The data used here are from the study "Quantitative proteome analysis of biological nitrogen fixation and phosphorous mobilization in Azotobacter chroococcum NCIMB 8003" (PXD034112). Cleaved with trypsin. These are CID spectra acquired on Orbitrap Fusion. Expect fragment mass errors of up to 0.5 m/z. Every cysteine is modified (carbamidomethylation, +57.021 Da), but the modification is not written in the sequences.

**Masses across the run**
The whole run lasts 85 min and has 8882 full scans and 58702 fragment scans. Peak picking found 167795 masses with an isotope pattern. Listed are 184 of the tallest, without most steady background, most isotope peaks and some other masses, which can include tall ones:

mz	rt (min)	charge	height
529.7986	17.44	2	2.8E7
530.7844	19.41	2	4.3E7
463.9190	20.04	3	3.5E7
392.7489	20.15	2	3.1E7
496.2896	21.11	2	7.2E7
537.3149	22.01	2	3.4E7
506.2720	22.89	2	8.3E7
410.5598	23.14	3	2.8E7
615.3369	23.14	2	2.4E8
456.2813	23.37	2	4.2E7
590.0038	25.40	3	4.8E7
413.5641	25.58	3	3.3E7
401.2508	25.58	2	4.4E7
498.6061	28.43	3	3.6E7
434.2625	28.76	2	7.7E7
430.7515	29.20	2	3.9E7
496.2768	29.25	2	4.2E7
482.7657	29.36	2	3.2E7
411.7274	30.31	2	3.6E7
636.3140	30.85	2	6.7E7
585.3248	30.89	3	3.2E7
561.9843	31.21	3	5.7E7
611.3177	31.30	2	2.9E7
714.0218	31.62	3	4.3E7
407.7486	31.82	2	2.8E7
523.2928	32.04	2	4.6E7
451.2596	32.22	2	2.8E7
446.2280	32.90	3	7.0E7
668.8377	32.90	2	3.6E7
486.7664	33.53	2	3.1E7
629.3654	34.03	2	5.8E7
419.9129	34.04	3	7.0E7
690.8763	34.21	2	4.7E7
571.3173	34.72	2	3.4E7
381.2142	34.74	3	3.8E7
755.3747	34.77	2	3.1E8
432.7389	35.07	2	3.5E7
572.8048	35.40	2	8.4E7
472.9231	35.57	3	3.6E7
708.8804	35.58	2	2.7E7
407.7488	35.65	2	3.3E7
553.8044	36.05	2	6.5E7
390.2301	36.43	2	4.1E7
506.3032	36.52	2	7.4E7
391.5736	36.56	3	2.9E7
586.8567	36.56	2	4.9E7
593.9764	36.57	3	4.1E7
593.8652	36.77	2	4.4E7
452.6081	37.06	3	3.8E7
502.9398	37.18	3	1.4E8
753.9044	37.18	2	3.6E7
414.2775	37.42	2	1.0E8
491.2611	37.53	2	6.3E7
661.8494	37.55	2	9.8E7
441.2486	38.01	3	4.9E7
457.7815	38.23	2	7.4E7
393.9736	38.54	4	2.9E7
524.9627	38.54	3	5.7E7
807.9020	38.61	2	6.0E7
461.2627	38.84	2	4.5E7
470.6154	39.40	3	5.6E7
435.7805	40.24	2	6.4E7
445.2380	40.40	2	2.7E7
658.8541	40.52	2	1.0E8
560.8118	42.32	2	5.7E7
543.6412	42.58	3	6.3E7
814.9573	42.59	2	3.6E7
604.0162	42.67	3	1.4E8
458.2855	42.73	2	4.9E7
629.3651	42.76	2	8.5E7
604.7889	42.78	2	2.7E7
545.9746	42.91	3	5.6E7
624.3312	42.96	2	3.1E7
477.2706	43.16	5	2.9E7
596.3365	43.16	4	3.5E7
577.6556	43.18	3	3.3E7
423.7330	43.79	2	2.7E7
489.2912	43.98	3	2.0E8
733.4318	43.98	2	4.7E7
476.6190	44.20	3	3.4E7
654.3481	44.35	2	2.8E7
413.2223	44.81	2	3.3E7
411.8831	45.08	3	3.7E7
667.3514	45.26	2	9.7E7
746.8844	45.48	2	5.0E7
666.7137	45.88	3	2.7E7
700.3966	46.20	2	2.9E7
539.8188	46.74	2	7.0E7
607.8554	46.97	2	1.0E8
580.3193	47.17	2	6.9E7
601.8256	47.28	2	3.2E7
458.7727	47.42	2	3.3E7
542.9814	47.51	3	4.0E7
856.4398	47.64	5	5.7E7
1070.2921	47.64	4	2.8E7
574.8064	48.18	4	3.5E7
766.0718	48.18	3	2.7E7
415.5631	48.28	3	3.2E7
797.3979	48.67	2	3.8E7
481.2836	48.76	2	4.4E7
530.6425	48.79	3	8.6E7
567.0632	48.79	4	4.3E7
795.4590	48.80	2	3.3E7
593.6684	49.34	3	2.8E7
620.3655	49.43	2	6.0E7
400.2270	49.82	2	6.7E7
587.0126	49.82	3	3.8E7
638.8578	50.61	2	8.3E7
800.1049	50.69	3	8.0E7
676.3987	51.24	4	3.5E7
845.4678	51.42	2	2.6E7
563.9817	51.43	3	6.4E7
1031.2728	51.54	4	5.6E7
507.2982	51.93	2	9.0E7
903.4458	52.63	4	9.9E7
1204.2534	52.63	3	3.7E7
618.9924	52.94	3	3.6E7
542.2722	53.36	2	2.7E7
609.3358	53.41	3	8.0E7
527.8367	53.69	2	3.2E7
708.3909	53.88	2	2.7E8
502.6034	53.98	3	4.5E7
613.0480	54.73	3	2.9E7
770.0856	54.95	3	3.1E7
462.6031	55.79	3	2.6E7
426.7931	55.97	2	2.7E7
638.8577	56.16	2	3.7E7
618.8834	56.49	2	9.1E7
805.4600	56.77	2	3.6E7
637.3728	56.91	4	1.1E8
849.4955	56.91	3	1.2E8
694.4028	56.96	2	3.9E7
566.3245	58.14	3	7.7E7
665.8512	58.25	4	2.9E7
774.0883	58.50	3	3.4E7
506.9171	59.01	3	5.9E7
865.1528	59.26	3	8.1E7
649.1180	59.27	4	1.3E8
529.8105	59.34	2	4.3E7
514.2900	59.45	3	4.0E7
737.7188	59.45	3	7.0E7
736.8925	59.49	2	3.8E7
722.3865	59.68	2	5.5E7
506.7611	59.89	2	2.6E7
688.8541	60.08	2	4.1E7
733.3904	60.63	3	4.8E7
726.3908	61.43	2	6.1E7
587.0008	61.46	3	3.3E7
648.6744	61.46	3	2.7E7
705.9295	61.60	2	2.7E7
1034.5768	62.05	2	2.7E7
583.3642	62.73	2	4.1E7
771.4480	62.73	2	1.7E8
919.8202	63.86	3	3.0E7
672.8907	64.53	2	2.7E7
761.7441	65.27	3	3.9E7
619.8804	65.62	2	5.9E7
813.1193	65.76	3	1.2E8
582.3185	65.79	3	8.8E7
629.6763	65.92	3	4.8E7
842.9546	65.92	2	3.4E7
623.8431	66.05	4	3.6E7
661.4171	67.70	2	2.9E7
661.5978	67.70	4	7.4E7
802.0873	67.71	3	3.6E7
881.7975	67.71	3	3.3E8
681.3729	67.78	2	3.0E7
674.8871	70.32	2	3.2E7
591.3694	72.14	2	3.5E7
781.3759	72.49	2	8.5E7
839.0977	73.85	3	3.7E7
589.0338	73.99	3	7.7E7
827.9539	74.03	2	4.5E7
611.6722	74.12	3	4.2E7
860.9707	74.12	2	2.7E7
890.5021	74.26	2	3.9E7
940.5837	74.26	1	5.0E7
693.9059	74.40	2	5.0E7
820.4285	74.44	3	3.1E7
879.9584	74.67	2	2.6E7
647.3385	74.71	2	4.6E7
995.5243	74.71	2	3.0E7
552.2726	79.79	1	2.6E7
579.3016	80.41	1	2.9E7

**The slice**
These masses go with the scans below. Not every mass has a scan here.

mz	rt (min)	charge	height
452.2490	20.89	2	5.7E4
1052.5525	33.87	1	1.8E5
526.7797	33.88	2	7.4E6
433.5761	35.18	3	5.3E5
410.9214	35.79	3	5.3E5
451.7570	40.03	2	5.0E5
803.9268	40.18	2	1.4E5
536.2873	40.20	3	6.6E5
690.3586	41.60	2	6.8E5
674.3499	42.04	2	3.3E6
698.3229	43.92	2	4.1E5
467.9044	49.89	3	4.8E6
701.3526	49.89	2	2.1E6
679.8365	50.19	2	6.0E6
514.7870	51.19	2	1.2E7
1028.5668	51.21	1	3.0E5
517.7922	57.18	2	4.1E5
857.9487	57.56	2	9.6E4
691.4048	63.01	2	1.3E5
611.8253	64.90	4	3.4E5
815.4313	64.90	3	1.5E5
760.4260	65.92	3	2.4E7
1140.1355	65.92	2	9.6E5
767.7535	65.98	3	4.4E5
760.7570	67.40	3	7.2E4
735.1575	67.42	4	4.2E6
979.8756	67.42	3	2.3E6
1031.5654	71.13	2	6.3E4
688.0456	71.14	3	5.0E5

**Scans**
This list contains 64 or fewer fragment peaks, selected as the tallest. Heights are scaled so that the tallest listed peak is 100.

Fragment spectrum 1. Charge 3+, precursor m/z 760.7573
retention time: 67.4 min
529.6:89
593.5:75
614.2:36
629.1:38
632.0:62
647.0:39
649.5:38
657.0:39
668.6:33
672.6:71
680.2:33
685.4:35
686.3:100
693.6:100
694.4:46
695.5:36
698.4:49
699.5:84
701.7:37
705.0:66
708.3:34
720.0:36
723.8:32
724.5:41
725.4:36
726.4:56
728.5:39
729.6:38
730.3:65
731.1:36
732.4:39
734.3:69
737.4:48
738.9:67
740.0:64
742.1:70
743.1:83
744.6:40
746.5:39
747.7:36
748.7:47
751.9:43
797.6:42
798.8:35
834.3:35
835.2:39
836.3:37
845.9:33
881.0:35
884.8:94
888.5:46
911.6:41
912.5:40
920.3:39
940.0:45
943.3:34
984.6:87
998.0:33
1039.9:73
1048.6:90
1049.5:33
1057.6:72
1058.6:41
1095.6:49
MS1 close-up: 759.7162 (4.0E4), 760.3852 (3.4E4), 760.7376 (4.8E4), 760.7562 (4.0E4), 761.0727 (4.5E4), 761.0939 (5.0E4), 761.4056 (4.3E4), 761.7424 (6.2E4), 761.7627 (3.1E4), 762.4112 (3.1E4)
Best hit: ALQQ(deam)AVDALLAKPDADTLQAAR
Reliability: 0.25
Other possibilities: ALQQAVDALLAKPDADTLQ(deam)AAR - 0.20; ALQ(deam)QAVDALLAKPDADTLQAAR - 0.05; another sequence or form - 0.50
Assignments (best match): 884.8 = y17²⁺, 1048.6 = y20²⁺, 984.6 = y19²⁺, 593.5 = y11²⁺, 1057.6 = y10, 742.1 = y14²⁺, 1095.6 = b11, 911.6 = b9, 1058.6 = y10 isotope, 835.2 = y16²⁺, 920.3 = y18²⁺, 629.1 = y12²⁺, 685.4 = y13²⁺

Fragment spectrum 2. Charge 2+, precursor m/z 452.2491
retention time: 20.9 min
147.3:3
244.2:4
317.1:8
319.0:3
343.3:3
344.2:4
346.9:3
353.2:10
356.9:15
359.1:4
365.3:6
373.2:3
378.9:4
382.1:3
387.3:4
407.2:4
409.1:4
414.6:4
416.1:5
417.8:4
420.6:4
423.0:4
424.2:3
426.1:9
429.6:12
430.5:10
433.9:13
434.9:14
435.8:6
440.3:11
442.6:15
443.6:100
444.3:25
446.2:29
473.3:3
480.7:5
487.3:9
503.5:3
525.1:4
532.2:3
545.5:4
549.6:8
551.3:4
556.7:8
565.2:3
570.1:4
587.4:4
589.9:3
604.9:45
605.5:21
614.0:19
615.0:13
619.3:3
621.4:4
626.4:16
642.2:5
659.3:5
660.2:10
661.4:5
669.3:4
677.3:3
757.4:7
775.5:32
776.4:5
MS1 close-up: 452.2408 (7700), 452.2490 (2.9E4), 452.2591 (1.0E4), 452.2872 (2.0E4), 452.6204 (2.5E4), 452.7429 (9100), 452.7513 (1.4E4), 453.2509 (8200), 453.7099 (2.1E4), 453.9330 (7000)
Best hit: KDDVELGK
Reliability: 0.99
Other possibilities: none found
Assignments: 443.6 = prec-H2O²⁺, 775.5 = y7, 446.2 = y4, 440.3 = b4-H2O, 660.2 = y6, 317.1 = y3, 776.4 = y7 isotope, 661.4 = y6 isotope, 642.2 = y6-H2O, 570.1 = b5-NH3, 244.2 = b2, 359.1 = b3, 587.4 = b5

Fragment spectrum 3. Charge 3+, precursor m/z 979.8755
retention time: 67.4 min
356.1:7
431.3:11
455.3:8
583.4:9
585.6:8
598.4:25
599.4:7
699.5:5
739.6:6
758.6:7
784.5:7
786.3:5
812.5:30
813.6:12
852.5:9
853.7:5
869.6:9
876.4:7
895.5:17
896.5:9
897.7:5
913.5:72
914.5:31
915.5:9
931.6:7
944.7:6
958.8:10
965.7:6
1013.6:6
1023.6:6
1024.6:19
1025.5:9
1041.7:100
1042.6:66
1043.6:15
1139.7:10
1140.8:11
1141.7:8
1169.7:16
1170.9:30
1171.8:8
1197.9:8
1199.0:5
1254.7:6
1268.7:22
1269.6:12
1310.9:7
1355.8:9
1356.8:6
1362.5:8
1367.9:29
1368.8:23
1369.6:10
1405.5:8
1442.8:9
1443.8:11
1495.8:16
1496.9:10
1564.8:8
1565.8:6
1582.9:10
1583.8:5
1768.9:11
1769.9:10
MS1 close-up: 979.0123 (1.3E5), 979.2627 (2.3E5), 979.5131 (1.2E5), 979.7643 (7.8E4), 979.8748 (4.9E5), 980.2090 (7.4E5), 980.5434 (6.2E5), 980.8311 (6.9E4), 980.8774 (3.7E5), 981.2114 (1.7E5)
Best hit: RVNLDTITPEEVQSWKPGETLLLNGK
Reliability: 0.99
Other possibilities: none found
Assignments: 1041.7 = y10, 913.5 = b8, 1042.6 = y10 isotope, 914.5 = b8 isotope, 1170.9 = y21²⁺, 812.5 = b7, 1367.9 = b24²⁺ or b12, 598.4 = b5, 1268.7 = b11, 1024.6 = y10-NH3, 895.5 = b8-H2O, 1495.8 = b13, 1169.7 = y11, 813.6 = b7 isotope, 1269.6 = b11 isotope, 1768.9 = b15, 431.3 = y4, 1769.9 = b15 isotope, 1496.9 = b13 isotope, 1582.9 = b14, 1139.7 = b10, 1025.5 = y10-NH3 isotope, 869.6 = y8-H2O, 1355.8 = y12, 1442.8 = y13, 1564.8 = b14-H2O, 1197.9 = b21²⁺, 455.3 = a4, 585.6 = y11²⁺, 784.5 = a7, 1310.9 = b23²⁺, 599.4 = b5 isotope, 758.6 = y7, 944.7 = y9, 1356.8 = y12 isotope, 739.6 = b13-H2O²⁺, 1023.6 = y10-H2O, 1583.8 = b14 isotope, 699.5 = b6, 786.3 = y14²⁺

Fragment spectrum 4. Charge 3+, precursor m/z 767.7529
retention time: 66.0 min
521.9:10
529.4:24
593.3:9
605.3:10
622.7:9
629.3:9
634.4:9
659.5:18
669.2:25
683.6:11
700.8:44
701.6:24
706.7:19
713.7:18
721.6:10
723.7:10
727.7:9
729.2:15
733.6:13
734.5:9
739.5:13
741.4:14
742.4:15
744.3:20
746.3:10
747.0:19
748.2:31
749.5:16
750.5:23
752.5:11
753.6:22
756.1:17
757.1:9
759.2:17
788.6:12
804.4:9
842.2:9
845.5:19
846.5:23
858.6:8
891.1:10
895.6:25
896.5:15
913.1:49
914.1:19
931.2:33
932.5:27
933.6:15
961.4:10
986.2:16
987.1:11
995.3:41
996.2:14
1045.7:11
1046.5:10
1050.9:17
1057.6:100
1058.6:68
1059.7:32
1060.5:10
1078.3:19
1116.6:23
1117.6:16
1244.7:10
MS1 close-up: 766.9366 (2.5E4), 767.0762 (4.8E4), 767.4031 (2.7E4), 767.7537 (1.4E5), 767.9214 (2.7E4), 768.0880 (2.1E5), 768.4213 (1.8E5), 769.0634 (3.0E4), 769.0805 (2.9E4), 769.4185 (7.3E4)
Best hit: ALQQAVDALLAKPDADTLQAAR plus a sodium ion in place of a proton (+21.982 Da), site not determined
Reliability: 0.90
Other possibilities: none found
Assignments: 1057.6 = y10, 1058.6 = y10 isotope, 995.3 = y19²⁺, 931.2 = y18²⁺, 932.5 = b9, 895.6 = y17²⁺, 529.4 = y10²⁺, 1116.6 = b11, 845.5 = y8, 659.5 = y6, 1117.6 = b11 isotope, 729.2 = b14²⁺, 933.6 = b9 isotope, 1045.7 = b10, 1244.7 = b12, 593.3 = y11²⁺ or b6-H2O

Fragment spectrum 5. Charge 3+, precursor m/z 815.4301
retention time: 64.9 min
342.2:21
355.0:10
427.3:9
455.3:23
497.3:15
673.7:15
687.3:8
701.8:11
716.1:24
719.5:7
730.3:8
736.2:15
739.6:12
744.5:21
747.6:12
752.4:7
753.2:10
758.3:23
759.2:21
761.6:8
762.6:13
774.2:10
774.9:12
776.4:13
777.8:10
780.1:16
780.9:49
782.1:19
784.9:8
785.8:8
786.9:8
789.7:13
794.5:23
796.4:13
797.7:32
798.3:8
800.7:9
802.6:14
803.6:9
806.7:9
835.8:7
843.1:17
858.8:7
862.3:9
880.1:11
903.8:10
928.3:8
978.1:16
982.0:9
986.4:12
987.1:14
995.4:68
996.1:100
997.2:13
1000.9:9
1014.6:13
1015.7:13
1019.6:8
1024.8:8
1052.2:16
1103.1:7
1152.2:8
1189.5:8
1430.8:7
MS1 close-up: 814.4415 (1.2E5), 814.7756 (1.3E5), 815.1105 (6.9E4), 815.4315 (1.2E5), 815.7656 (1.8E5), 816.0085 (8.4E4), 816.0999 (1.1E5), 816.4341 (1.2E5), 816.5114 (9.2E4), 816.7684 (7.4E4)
Best hit: FGHLPALFMPSGPMVSGLSNKEK
Reliability: 0.90
Other possibilities: none found
Assignments: 995.4 = y19²⁺, 780.9 = y15²⁺, 716.1 = y14²⁺, 455.3 = b4, 342.2 = b3, 1052.2 = y20²⁺, 1014.6 = b9, 747.6 = y21³⁺, 701.8 = y20³⁺, 427.3 = a4, 862.3 = y8, 1189.5 = y11, 835.8 = b16²⁺, 1430.8 = y14

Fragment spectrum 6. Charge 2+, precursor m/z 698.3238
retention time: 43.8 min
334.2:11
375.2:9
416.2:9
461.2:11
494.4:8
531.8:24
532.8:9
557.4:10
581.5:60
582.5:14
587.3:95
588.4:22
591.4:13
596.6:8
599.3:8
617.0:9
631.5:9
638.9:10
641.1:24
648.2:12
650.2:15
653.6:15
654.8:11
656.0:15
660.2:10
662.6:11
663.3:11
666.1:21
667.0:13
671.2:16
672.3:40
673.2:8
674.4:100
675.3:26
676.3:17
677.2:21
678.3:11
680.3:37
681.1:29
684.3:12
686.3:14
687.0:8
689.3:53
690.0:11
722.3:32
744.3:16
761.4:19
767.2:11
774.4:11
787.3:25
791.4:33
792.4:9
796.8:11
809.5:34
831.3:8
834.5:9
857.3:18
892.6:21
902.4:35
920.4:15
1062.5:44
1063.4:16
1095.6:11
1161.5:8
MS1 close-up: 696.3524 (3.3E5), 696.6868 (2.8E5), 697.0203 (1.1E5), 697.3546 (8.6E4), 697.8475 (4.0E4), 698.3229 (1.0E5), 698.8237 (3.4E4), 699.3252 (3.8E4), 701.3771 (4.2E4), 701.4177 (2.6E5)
Best hit: AYVCDLSPDEAR
Reliability: 0.99
Other possibilities: none found
Assignments: 674.4 = y6, 587.3 = y5, 581.5 = y10²⁺, 689.3 = prec-H2O²⁺, 1062.5 = y9, 902.4 = y8, 809.5 = b7, 791.4 = b7-H2O, 722.3 = b6, 675.3 = y6 isotope, 787.3 = y7, 531.8 = y9²⁺, 588.4 = y5 isotope, 1063.4 = y9 isotope, 334.2 = b3, 792.4 = b7-H2O isotope, 375.2 = y3, 1161.5 = y10, 494.4 = b4

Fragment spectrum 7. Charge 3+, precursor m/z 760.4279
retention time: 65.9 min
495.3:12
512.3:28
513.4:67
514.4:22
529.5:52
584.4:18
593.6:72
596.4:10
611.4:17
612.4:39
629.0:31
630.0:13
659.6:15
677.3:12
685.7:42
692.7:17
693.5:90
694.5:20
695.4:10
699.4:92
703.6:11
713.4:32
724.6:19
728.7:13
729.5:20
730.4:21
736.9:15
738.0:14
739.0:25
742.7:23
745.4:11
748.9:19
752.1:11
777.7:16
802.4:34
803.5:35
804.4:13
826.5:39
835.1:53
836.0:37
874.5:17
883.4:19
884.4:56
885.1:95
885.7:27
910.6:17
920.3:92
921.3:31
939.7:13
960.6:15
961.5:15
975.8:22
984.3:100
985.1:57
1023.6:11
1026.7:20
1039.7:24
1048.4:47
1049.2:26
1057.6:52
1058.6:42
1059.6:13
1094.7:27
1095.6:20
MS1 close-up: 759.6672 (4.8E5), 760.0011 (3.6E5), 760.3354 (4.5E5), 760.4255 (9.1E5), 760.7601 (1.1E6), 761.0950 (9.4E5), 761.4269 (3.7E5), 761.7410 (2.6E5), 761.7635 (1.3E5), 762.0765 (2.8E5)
Relative to scan 4, this peptide measures about 21.97 Da lighter. Shared peaks include that scan's y6, y10 and y10²⁺. Shifted by that mass, divided by the ion's charge: scan 4's b9 to 910.6, b10 to 1023.6, b11 to 1094.7, y17²⁺ to 884.4, y18²⁺ to 920.3.
Best hit: ALQQAVDALLAKPDADTLQAAR
Reliability: 0.99
Other possibilities: none found
Assignments: 984.3 = y19²⁺, 920.3 = y18²⁺, 699.4 = y20³⁺, 593.6 = y11²⁺, 884.4 = y17²⁺, 835.1 = y16²⁺, 529.5 = y10²⁺, 1057.6 = y10, 1048.4 = y20²⁺, 685.7 = y13²⁺, 1058.6 = y10 isotope, 629.0 = y12²⁺, 512.3 = b5, 1094.7 = b11, 1095.6 = b11 isotope, 611.4 = b6, 910.6 = b9, 777.7 = y15²⁺, 960.6 = y9, 659.6 = y6, 495.3 = b5-NH3 or y14³⁺, 1023.6 = b10

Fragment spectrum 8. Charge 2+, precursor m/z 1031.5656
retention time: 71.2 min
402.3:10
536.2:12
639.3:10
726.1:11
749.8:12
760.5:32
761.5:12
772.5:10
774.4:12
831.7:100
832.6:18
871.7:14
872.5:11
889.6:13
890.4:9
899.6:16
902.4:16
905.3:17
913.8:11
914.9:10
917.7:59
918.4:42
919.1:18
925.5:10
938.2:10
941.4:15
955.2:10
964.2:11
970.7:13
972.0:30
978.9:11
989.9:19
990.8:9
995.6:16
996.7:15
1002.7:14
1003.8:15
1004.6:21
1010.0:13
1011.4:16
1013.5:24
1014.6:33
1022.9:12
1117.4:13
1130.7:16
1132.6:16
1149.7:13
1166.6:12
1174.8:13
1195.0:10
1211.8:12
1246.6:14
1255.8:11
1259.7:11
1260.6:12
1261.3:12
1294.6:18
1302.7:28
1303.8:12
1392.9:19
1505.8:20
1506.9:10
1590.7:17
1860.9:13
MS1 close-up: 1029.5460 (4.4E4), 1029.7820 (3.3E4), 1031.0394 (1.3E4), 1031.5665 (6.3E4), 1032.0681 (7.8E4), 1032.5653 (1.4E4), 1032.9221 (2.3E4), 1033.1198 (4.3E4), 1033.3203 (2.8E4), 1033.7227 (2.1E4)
Best hit: VEGDRLVYQLESTVAQVR
Reliability: 0.99
Other possibilities: none found
Assignments: 831.7 = y14²⁺, 917.7 = y16²⁺, 760.5 = y7, 1302.7 = b11, 1505.8 = y13, 1392.9 = y12, 1130.7 = y10, 1002.7 = y9, 889.6 = y8, 1303.8 = b11 isotope, 1022.9 = prec-H2O²⁺, 761.5 = y7 isotope, 1506.9 = y13 isotope, 402.3 = y3

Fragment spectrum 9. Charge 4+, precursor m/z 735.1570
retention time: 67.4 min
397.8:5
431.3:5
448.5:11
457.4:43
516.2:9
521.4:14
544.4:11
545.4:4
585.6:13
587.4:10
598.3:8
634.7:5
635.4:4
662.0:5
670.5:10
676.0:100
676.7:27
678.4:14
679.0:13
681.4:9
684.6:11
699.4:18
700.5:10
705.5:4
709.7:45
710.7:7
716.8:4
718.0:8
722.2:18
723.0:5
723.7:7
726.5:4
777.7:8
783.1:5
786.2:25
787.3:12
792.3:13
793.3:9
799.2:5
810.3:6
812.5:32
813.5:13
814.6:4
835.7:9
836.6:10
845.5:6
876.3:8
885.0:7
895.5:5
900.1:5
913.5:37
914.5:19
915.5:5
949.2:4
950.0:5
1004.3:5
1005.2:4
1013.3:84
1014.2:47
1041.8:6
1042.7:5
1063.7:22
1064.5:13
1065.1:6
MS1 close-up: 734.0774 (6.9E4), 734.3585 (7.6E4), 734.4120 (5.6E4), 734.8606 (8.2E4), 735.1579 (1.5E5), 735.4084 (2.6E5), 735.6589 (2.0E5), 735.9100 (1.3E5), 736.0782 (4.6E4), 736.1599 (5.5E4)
Same neutral mass as scan 3, at another charge and at about the same time. Shared peaks include scan 3's b5, b6, b7, b8, y4, y10, y11²⁺ and y14²⁺.
Best hit: RVNLDTITPEEVQSWKPGETLLLNGK
Reliability: 0.99
Other possibilities: none found
Assignments: 676.0 = y18³⁺, 1013.3 = y18²⁺, 709.7 = y19³⁺, 457.4 = b8²⁺, 913.5 = b8, 812.5 = b7, 786.2 = y14²⁺, 1063.7 = y19²⁺, 914.5 = b8 isotope, 722.2 = y13²⁺, 699.4 = b6, 521.4 = y10²⁺, 585.6 = y11²⁺, 792.3 = b14²⁺, 813.5 = b7 isotope, 684.6 = b12²⁺ or b18³⁺, 544.4 = y5, 700.5 = b6 isotope, 836.6 = b22³⁺, 835.7 = y15²⁺, 681.4 = b6-H2O, 598.3 = b5, 885.0 = b15²⁺, 1041.8 = y10, 900.1 = y16²⁺, 895.5 = b8-H2O, 431.3 = y4, 949.2 = b16²⁺, 545.4 = y5 isotope

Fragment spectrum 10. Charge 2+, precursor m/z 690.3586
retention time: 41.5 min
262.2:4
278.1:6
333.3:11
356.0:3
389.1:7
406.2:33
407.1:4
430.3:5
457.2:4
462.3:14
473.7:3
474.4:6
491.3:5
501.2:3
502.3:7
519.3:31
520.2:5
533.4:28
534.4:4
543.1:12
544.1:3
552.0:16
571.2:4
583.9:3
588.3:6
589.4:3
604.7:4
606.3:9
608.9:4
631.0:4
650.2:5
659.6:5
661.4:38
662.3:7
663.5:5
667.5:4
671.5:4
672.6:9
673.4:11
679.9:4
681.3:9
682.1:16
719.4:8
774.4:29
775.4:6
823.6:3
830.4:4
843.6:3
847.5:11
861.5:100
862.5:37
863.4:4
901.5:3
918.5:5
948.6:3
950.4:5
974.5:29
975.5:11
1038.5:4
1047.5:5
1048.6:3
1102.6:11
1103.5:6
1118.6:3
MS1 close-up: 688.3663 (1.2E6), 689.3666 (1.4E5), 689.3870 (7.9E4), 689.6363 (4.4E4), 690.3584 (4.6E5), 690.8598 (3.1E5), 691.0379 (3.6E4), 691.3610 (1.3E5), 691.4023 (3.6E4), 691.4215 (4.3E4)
Best hit: YNQISLQAEASR
Reliability: 0.99
Other possibilities: none found
Assignments: 861.5 = y8, 661.4 = y6, 862.5 = y8 isotope, 406.2 = b3, 519.3 = b4, 774.4 = y7, 974.5 = y9, 533.4 = y5, 552.0 = y10²⁺, 462.3 = y4, 1102.6 = y10, 333.3 = y3, 975.5 = y9 isotope, 847.5 = b7, 681.3 = prec-H2O²⁺, 606.3 = b5, 719.4 = b6, 502.3 = b4-NH3, 662.3 = y6 isotope, 389.1 = b3-NH3, 775.4 = y7 isotope, 1103.5 = y10 isotope, 278.1 = b2, 588.3 = b5-H2O, 918.5 = b8, 1047.5 = b9, 520.2 = b4 isotope, 491.3 = a4, 608.9 = y11²⁺, 262.2 = y2, 407.1 = b3 isotope, 534.4 = y5 isotope, 830.4 = b7-NH3, 901.5 = b8-NH3, 1048.6 = b9 isotope, 501.2 = b4-H2O, 1118.6 = b10

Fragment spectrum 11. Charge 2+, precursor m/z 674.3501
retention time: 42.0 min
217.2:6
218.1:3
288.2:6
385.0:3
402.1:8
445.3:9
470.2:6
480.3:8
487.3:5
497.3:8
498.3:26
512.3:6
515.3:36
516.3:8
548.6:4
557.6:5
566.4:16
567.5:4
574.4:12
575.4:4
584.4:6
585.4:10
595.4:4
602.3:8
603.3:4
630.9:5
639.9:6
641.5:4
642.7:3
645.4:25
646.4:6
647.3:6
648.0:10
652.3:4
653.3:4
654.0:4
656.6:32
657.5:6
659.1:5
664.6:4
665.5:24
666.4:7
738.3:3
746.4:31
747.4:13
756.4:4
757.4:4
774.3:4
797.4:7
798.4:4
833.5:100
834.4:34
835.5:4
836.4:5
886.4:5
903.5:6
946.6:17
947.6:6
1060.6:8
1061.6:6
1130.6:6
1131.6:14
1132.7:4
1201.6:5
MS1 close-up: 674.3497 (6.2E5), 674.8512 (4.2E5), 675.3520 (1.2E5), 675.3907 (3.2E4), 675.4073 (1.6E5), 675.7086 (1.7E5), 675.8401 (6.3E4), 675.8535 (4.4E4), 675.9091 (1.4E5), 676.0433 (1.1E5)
Best hit: SEANLSTAENLAK
Reliability: 0.99
Other possibilities: none found
Assignments: 833.5 = y8, 515.3 = b5, 834.4 = y8 isotope, 746.4 = y7, 498.3 = b5-NH3, 645.4 = y6, 665.5 = prec-H2O²⁺, 946.6 = y9, 566.4 = y11²⁺, 1131.6 = y11, 747.4 = y7 isotope, 574.4 = y5, 585.4 = b6-NH3, 445.3 = y4, 1060.6 = y10, 402.1 = b4, 516.3 = b5 isotope, 602.3 = b6, 497.3 = b5-H2O, 584.4 = b6-H2O, 1130.6 = b11, 947.6 = y9 isotope, 903.5 = b9, 288.2 = b3, 646.4 = y6 isotope, 1061.6 = y10 isotope, 217.2 = b2, 630.9 = y12²⁺, 487.3 = a5, 1201.6 = b12, 886.4 = b9-NH3, 1132.7 = y11 isotope, 575.4 = y5 isotope, 757.4 = b8-NH3, 756.4 = b8-H2O, 774.3 = b8

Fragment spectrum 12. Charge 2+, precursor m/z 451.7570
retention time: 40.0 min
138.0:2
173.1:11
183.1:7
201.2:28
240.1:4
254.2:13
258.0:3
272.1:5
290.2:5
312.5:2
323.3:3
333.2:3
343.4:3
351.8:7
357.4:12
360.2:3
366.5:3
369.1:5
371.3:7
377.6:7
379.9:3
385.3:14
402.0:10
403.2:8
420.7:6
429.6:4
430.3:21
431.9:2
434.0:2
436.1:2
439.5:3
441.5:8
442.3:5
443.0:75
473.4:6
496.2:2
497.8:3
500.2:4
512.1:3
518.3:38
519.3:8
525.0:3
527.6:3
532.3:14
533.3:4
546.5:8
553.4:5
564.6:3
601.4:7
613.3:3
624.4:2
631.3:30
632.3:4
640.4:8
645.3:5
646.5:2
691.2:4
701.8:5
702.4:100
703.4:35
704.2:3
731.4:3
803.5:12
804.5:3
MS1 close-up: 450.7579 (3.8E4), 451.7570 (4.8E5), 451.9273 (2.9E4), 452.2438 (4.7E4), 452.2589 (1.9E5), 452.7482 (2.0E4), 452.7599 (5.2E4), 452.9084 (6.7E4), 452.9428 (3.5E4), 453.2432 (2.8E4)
Best hit: VTAIDLDR
Reliability: 0.95
Other possibilities: none found
Assignments: 702.4 = y6, 443.0 = prec-H2O²⁺, 518.3 = y4, 703.4 = y6 isotope, 631.3 = y5, 201.2 = b2, 385.3 = b4, 254.2 = b3-H2O, 803.5 = y7, 173.1 = a2, 403.2 = y3, 519.3 = y4 isotope, 183.1 = b2-H2O, 290.2 = y2, 632.3 = y5 isotope, 804.5 = y7 isotope

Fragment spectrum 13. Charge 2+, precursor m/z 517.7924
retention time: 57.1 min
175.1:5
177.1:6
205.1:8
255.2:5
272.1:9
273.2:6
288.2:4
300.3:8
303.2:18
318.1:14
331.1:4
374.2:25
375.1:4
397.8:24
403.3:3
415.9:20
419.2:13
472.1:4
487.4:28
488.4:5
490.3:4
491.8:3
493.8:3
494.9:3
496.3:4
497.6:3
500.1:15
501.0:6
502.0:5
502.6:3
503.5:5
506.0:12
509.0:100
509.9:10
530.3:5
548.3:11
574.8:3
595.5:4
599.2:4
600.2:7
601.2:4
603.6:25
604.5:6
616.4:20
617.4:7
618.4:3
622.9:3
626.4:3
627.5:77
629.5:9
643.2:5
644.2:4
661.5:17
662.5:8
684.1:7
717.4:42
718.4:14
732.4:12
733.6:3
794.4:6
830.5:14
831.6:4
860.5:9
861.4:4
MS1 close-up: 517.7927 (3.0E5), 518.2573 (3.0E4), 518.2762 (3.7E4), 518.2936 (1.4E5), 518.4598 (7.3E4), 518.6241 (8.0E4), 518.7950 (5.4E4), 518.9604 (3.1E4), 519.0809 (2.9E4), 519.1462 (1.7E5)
Best hit: GFLTELAQR
Reliability: 0.99
Other possibilities: none found
Assignments: 509.0 = prec-H2O²⁺, 717.4 = y6, 487.4 = y4, 374.2 = y3, 415.9 = y7²⁺, 616.4 = y5, 303.2 = y2, 661.5 = b6, 830.5 = y7, 718.4 = y6 isotope, 318.1 = b3, 419.2 = b4, 732.4 = b7, 548.3 = b5, 860.5 = b8, 205.1 = b2, 662.5 = b6 isotope, 617.4 = y5 isotope, 177.1 = a2, 530.3 = b5-H2O, 175.1 = y1, 488.4 = y4 isotope, 831.6 = y7 isotope, 861.4 = b8 isotope, 375.1 = y3 isotope, 733.6 = b7 isotope

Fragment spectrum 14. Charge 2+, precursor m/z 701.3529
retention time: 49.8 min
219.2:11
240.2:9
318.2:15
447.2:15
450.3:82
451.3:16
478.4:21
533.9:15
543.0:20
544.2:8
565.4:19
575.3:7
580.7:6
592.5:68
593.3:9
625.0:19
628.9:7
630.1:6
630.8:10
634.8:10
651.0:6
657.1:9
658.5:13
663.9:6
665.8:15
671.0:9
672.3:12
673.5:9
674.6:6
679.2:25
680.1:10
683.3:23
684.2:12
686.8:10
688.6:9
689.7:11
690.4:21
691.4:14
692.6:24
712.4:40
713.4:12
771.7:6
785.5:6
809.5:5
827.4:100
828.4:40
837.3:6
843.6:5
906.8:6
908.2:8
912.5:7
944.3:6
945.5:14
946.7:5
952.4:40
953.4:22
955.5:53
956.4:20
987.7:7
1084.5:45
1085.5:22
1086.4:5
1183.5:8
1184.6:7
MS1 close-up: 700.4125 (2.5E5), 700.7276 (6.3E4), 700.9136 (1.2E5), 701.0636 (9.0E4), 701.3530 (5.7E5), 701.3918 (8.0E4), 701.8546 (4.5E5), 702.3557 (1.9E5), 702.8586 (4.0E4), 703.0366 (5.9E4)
Best hit: AFVEKDFDGFAR
Reliability: 0.99
Other possibilities: none found
Assignments: 827.4 = y7, 450.3 = y4, 592.5 = y10²⁺, 955.5 = y8, 1084.5 = y9, 952.4 = b8, 712.4 = y6, 828.4 = y7 isotope, 692.6 = prec-H2O²⁺, 953.4 = b8 isotope, 1085.5 = y9 isotope, 690.4 = b6, 478.4 = y8²⁺, 543.0 = y9²⁺, 956.4 = y8 isotope, 565.4 = y5, 451.3 = y4 isotope, 447.2 = b4, 665.8 = y11²⁺, 533.9 = y9-H2O²⁺, 318.2 = b3, 713.4 = y6 isotope, 672.3 = b6-H2O, 219.2 = b2, 1183.5 = y10, 1184.6 = y10 isotope, 575.3 = b5, 837.3 = b7

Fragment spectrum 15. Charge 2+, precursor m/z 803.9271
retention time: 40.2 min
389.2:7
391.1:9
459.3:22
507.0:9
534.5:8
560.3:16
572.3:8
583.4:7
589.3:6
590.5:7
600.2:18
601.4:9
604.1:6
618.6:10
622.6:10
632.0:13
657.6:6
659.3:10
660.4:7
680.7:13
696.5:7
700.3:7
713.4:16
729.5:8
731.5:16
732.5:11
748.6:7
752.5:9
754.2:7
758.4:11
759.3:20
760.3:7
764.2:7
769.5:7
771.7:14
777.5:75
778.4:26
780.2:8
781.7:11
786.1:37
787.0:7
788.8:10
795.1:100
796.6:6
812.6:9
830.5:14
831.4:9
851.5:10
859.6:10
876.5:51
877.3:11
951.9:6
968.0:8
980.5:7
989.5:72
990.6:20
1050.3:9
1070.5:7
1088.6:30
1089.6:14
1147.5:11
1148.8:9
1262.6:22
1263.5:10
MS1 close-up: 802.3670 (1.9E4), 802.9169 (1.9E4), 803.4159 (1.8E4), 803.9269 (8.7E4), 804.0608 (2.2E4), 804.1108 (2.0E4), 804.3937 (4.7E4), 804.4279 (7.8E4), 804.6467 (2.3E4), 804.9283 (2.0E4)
Best hit: ENFKVIVGCTPQSK
Reliability: 0.99
Other possibilities: none found
Assignments: 795.1 = prec-H2O²⁺, 777.5 = y7, 989.5 = y9, 876.5 = y8, 1088.6 = y10, 778.4 = y7 isotope, 459.3 = y4, 990.6 = y9 isotope, 560.3 = y5, 713.4 = b6-H2O, 731.5 = b6, 1089.6 = y10 isotope, 830.5 = b7, 877.3 = y8 isotope, 859.6 = a8, 812.6 = b7-H2O, 391.1 = b3, 831.4 = b7 isotope, 1148.8 = b10, 590.5 = a5, 1070.5 = y10-H2O, 389.2 = y7²⁺

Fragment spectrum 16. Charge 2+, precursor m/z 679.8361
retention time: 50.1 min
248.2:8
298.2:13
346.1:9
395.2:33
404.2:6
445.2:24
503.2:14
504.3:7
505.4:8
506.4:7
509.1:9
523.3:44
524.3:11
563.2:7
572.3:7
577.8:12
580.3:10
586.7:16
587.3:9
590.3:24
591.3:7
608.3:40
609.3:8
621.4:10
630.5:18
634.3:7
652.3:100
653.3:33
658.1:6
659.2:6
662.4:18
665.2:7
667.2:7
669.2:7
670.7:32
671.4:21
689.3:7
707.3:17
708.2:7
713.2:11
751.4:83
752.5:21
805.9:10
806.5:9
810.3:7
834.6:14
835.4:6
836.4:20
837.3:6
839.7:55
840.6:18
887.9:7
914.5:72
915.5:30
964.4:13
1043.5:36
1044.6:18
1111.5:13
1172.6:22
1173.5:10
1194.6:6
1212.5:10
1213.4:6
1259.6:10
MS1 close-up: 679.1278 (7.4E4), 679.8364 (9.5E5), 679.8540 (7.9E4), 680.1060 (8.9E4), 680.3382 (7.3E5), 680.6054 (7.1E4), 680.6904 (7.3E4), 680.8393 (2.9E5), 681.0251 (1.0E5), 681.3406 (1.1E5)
Best hit: VSEEYVEQFTK
Reliability: 0.99
Other possibilities: none found
Assignments: 652.3 = y5, 751.4 = y6, 914.5 = y7, 523.3 = y4, 608.3 = b5, 1043.5 = y8, 395.2 = y3, 653.3 = y5 isotope, 670.7 = prec-H2O²⁺, 915.5 = y7 isotope, 445.2 = b4, 590.3 = b5-H2O, 1172.6 = y9, 752.5 = y6 isotope, 836.4 = b7, 1044.6 = y8 isotope, 630.5 = y10²⁺, 707.3 = b6, 964.4 = b8, 298.2 = b3-H2O, 1111.5 = b9, 577.8 = y9-H2O²⁺, 524.3 = y4 isotope, 1173.5 = y9 isotope, 1259.6 = y10, 1212.5 = b10, 621.4 = y10-H2O²⁺, 580.3 = a5, 609.3 = b5 isotope, 505.4 = y4-H2O, 248.2 = y2, 689.3 = b6-H2O, 634.3 = y5-H2O, 708.2 = b6 isotope, 837.3 = b7 isotope, 1213.4 = b10 isotope, 1194.6 = b10-H2O

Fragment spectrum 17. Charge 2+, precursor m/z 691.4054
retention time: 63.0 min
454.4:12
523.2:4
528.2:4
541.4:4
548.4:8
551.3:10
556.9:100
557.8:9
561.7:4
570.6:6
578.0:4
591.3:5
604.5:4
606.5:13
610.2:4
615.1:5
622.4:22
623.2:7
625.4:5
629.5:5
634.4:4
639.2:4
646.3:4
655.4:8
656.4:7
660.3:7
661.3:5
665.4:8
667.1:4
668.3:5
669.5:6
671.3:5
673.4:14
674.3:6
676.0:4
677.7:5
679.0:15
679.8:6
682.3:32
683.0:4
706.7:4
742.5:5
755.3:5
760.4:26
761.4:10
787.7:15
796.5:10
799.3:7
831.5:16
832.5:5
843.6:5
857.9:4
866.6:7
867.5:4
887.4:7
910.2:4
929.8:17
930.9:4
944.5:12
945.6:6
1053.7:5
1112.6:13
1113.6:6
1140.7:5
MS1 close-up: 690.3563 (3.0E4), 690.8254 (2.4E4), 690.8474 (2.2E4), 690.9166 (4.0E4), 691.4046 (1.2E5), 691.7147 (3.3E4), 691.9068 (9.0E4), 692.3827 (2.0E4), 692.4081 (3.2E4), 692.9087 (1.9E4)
Best hit: AVVPALAPDPYLR
Reliability: 0.99
Other possibilities: none found
Assignments: 556.9 = y10²⁺, 682.3 = prec-H2O²⁺, 760.4 = y6, 622.4 = b7, 831.5 = y7, 1112.6 = y10, 606.5 = y11²⁺, 944.5 = y8, 551.3 = b6, 761.4 = y6 isotope, 548.4 = y4, 623.2 = b7 isotope, 1113.6 = y10 isotope, 945.6 = y8 isotope, 742.5 = y6-H2O, 832.5 = y7 isotope, 604.5 = b7-H2O, 646.3 = y5-NH3

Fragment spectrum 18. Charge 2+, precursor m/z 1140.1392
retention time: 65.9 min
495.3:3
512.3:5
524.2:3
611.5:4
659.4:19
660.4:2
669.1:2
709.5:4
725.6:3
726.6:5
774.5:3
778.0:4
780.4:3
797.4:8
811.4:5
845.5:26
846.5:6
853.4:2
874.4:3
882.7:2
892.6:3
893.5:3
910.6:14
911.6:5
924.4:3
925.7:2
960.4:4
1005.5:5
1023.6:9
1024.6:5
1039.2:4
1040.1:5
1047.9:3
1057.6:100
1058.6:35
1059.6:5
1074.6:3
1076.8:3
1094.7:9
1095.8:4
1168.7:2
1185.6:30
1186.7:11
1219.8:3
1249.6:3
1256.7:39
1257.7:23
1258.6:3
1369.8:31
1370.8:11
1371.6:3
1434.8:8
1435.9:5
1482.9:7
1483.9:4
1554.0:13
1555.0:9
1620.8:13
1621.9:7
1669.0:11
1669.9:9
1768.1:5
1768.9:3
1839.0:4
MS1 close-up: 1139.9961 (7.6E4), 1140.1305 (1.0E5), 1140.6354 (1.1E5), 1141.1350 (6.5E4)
Same neutral mass as scan 7, at another charge and at about the same time. Shared peaks include that scan's b5, b6, b9, b10, b11, y6, y9 and y10.
Best hit: ALQQAVDALLAKPDADTLQAAR
Reliability: 0.99
Other possibilities: none found
Assignments: 1057.6 = y10, 1256.7 = y12, 1058.6 = y10 isotope, 1369.8 = y13, 1185.6 = y11, 845.5 = y8, 1257.7 = y12 isotope, 659.4 = y6, 910.6 = b9, 1620.8 = b16, 1554.0 = y15, 1669.0 = y16, 1186.7 = y11 isotope, 1370.8 = y13 isotope, 1555.0 = y15 isotope, 1094.7 = b11, 1669.9 = y16 isotope, 1023.6 = b10, 1434.8 = b14, 797.4 = b8, 1482.9 = y14, 1621.9 = b16 isotope, 846.5 = y8 isotope, 1024.6 = b10 isotope, 1435.9 = b14 isotope, 1768.1 = y17, 512.3 = b5, 1005.5 = b10-H2O, 911.6 = b9 isotope, 1095.8 = b11 isotope, 1839.0 = y18, 611.5 = b6, 1483.9 = y14 isotope, 960.4 = y9, 709.5 = b7-NH3, 892.6 = b9-H2O, 1768.9 = y17 isotope, 774.5 = y7, 495.3 = b5-NH3, 1076.8 = b11-H2O, 780.4 = b8-NH3, 660.4 = y6 isotope

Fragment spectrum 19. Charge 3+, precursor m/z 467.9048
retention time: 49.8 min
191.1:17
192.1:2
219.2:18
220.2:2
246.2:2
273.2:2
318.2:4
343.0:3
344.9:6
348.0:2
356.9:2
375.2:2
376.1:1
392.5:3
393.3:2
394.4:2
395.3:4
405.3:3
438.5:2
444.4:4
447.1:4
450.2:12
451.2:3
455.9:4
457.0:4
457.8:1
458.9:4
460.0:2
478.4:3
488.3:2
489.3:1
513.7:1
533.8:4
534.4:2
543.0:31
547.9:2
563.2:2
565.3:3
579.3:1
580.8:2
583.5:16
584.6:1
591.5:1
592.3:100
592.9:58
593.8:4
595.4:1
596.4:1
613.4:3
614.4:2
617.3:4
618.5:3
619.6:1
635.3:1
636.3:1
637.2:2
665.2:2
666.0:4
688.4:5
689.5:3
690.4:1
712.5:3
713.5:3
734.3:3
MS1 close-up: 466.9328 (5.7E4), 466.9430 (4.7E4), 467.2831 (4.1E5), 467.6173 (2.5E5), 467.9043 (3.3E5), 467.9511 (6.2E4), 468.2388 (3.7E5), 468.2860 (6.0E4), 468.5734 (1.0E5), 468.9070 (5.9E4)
Same neutral mass as scan 14, in a different charge state and at about the same time. The peaks in common include scan 14's b3, b4, y4, y5, y8²⁺, y9²⁺, y10²⁺ and y11²⁺.
Best hit: AFVEKDFDGFAR
Reliability: 0.99
Other possibilities: none found
Assignments: 592.3 = y10²⁺, 543.0 = y9²⁺, 219.2 = b2, 191.1 = a2, 583.5 = y10-H2O²⁺, 450.2 = y4, 666.0 = y11²⁺, 447.1 = b4, 318.2 = b3, 478.4 = y8²⁺, 565.3 = y5, 451.2 = y4 isotope, 246.2 = y2

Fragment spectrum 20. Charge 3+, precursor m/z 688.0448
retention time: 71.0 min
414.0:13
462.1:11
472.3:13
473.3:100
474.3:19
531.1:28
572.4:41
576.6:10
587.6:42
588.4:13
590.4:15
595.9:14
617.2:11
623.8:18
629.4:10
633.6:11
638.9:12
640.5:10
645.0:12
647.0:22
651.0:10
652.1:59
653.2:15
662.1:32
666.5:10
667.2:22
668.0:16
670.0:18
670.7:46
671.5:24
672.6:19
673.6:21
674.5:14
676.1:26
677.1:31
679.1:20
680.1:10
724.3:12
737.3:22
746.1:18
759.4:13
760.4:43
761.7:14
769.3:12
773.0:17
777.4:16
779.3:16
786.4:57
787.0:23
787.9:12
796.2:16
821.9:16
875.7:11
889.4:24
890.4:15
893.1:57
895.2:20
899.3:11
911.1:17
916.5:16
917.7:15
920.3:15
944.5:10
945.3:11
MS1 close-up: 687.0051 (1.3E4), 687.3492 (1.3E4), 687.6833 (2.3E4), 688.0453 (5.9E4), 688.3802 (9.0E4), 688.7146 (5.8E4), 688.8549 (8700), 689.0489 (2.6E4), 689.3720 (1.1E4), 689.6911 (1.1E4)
Best hit: VEGDRLVYQLESTVAQVR
Reliability: 0.99
Other possibilities: none found
Assignments: 473.3 = y4, 652.1 = b11²⁺, 786.4 = b14-H2O²⁺, 760.4 = y7, 587.6 = b10²⁺, 572.4 = y5, 889.4 = y8, 673.6 = y6, 895.2 = b16²⁺, 474.3 = y4 isotope, 746.1 = b13²⁺, 890.4 = y8 isotope, 944.5 = b17²⁺

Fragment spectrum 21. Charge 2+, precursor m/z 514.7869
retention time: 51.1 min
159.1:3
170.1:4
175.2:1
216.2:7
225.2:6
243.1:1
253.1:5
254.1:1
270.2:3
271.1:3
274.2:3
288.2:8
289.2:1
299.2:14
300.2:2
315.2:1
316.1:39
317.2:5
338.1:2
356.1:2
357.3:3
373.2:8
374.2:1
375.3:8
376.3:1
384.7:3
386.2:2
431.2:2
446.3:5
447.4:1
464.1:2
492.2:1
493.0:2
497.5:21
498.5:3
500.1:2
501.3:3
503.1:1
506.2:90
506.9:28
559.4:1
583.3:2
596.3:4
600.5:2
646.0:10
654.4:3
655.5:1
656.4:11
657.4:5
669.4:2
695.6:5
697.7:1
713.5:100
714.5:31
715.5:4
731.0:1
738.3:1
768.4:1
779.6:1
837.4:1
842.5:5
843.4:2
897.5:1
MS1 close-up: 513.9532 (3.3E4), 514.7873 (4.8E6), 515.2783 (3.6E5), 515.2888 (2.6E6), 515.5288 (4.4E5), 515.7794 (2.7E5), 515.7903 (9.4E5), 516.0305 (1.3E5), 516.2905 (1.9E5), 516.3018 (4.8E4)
Best hit: WEGPLATVR
Reliability: 0.99
Other possibilities: none found
Assignments: 713.5 = y7, 506.2 = prec-H2O²⁺, 316.1 = b2, 714.5 = y7 isotope, 299.2 = b2-NH3, 656.4 = y6, 288.2 = a2, 375.3 = y3, 373.2 = b3, 657.4 = y6 isotope, 446.3 = y4, 842.5 = y8, 274.2 = y2, 654.4 = b6, 843.4 = y8 isotope, 583.3 = b5, 447.4 = y4 isotope, 376.3 = y3 isotope, 655.5 = b6 isotope, 374.2 = b3 isotope

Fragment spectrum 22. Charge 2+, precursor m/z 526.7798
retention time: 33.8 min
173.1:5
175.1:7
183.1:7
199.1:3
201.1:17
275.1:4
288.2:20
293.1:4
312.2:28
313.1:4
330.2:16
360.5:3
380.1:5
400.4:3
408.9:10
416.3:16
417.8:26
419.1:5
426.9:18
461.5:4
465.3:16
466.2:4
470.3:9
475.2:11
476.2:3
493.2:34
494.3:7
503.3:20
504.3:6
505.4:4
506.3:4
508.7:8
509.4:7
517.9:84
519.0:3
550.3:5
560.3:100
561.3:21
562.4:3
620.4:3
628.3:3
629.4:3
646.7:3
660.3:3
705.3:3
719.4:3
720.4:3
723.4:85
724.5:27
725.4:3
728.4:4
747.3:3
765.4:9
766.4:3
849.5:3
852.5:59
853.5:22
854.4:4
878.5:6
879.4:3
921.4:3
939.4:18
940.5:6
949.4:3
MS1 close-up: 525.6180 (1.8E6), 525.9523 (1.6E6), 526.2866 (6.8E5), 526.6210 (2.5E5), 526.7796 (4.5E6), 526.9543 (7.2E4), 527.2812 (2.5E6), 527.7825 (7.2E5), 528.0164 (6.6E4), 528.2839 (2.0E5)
Best hit: LSEYGSQLR
Reliability: 0.99
Other possibilities: none found
Assignments: 560.3 = y5, 723.4 = y6, 517.9 = prec-H2O²⁺, 852.5 = y7, 493.2 = b4, 312.2 = b3-H2O, 724.5 = y6 isotope, 417.8 = y7-H2O²⁺, 853.5 = y7 isotope, 561.3 = y5 isotope, 503.3 = y4, 288.2 = y2, 939.4 = y8, 426.9 = y7²⁺, 201.1 = b2, 465.3 = a4, 330.2 = b3, 416.3 = y3, 475.2 = b4-H2O, 470.3 = y8²⁺, 765.4 = b7, 183.1 = b2-H2O, 494.3 = b4 isotope, 175.1 = y1, 504.3 = y4 isotope, 940.5 = y8 isotope, 878.5 = b8, 173.1 = a2, 550.3 = b5, 476.2 = b4-H2O isotope, 879.4 = b8 isotope, 766.4 = b7 isotope, 747.3 = b7-H2O, 921.4 = y8-H2O, 705.3 = y6-H2O

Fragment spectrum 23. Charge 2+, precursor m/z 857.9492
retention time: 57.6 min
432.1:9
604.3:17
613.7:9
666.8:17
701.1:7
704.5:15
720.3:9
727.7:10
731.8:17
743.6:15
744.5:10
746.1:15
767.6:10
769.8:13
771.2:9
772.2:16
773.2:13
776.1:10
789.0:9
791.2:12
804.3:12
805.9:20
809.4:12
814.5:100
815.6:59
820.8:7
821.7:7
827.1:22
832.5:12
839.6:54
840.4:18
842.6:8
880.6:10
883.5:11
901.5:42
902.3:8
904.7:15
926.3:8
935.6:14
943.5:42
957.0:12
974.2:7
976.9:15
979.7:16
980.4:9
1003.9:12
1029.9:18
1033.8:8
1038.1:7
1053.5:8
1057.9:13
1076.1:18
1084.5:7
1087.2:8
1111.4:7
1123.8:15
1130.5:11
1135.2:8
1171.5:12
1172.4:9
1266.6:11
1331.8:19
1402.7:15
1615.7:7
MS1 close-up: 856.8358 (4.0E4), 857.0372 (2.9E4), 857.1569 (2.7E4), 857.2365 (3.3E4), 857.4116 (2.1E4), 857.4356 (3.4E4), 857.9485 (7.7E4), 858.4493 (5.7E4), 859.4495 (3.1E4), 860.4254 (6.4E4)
Best hit: VAAAACDLEPLGDATIK
Reliability: 0.99
Other possibilities: none found
Assignments: 814.5 = y8, 815.6 = y8 isotope, 901.5 = b9, 943.5 = y9, 1331.8 = y12, 604.3 = y6, 772.2 = b8, 1402.7 = y13, 1171.5 = y11, 883.5 = b9-H2O, 980.4 = b10-H2O, 1172.4 = y11 isotope, 432.1 = y4, 902.3 = b9 isotope, 1111.4 = b11, 1615.7 = y16

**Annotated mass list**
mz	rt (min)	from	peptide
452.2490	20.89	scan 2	KDDVELGK
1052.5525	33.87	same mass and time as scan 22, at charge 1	LSEYGSQLR
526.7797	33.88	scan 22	LSEYGSQLR
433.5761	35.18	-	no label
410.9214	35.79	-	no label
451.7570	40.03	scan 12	VTAIDLDR
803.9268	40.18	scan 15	ENFKVIVGCTPQSK
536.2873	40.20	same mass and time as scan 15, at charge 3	ENFKVIVGCTPQSK
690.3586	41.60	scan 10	YNQISLQAEASR
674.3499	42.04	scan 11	SEANLSTAENLAK
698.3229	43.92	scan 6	AYVCDLSPDEAR
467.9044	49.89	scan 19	AFVEKDFDGFAR
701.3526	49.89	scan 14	AFVEKDFDGFAR
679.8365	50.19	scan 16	VSEEYVEQFTK
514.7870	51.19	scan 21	WEGPLATVR
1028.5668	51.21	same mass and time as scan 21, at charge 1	WEGPLATVR
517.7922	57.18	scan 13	GFLTELAQR
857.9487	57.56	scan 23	VAAAACDLEPLGDATIK
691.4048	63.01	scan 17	AVVPALAPDPYLR
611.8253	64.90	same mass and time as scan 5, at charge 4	FGHLPALFMPSGPMVSGLSNKEK
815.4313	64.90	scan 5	FGHLPALFMPSGPMVSGLSNKEK
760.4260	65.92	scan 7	ALQQAVDALLAKPDADTLQAAR
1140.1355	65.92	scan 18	ALQQAVDALLAKPDADTLQAAR
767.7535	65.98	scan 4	ALQQAVDALLAKPDADTLQAAR and a sodium ion in place of a proton (+21.982 Da), position not fixed by the fragments
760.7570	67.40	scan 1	ALQQ(deam)AVDALLAKPDADTLQAAR (only a guess)
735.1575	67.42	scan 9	RVNLDTITPEEVQSWKPGETLLLNGK
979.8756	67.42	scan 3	RVNLDTITPEEVQSWKPGETLLLNGK
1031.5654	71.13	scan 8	VEGDRLVYQLESTVAQVR
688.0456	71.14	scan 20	VEGDRLVYQLESTVAQVR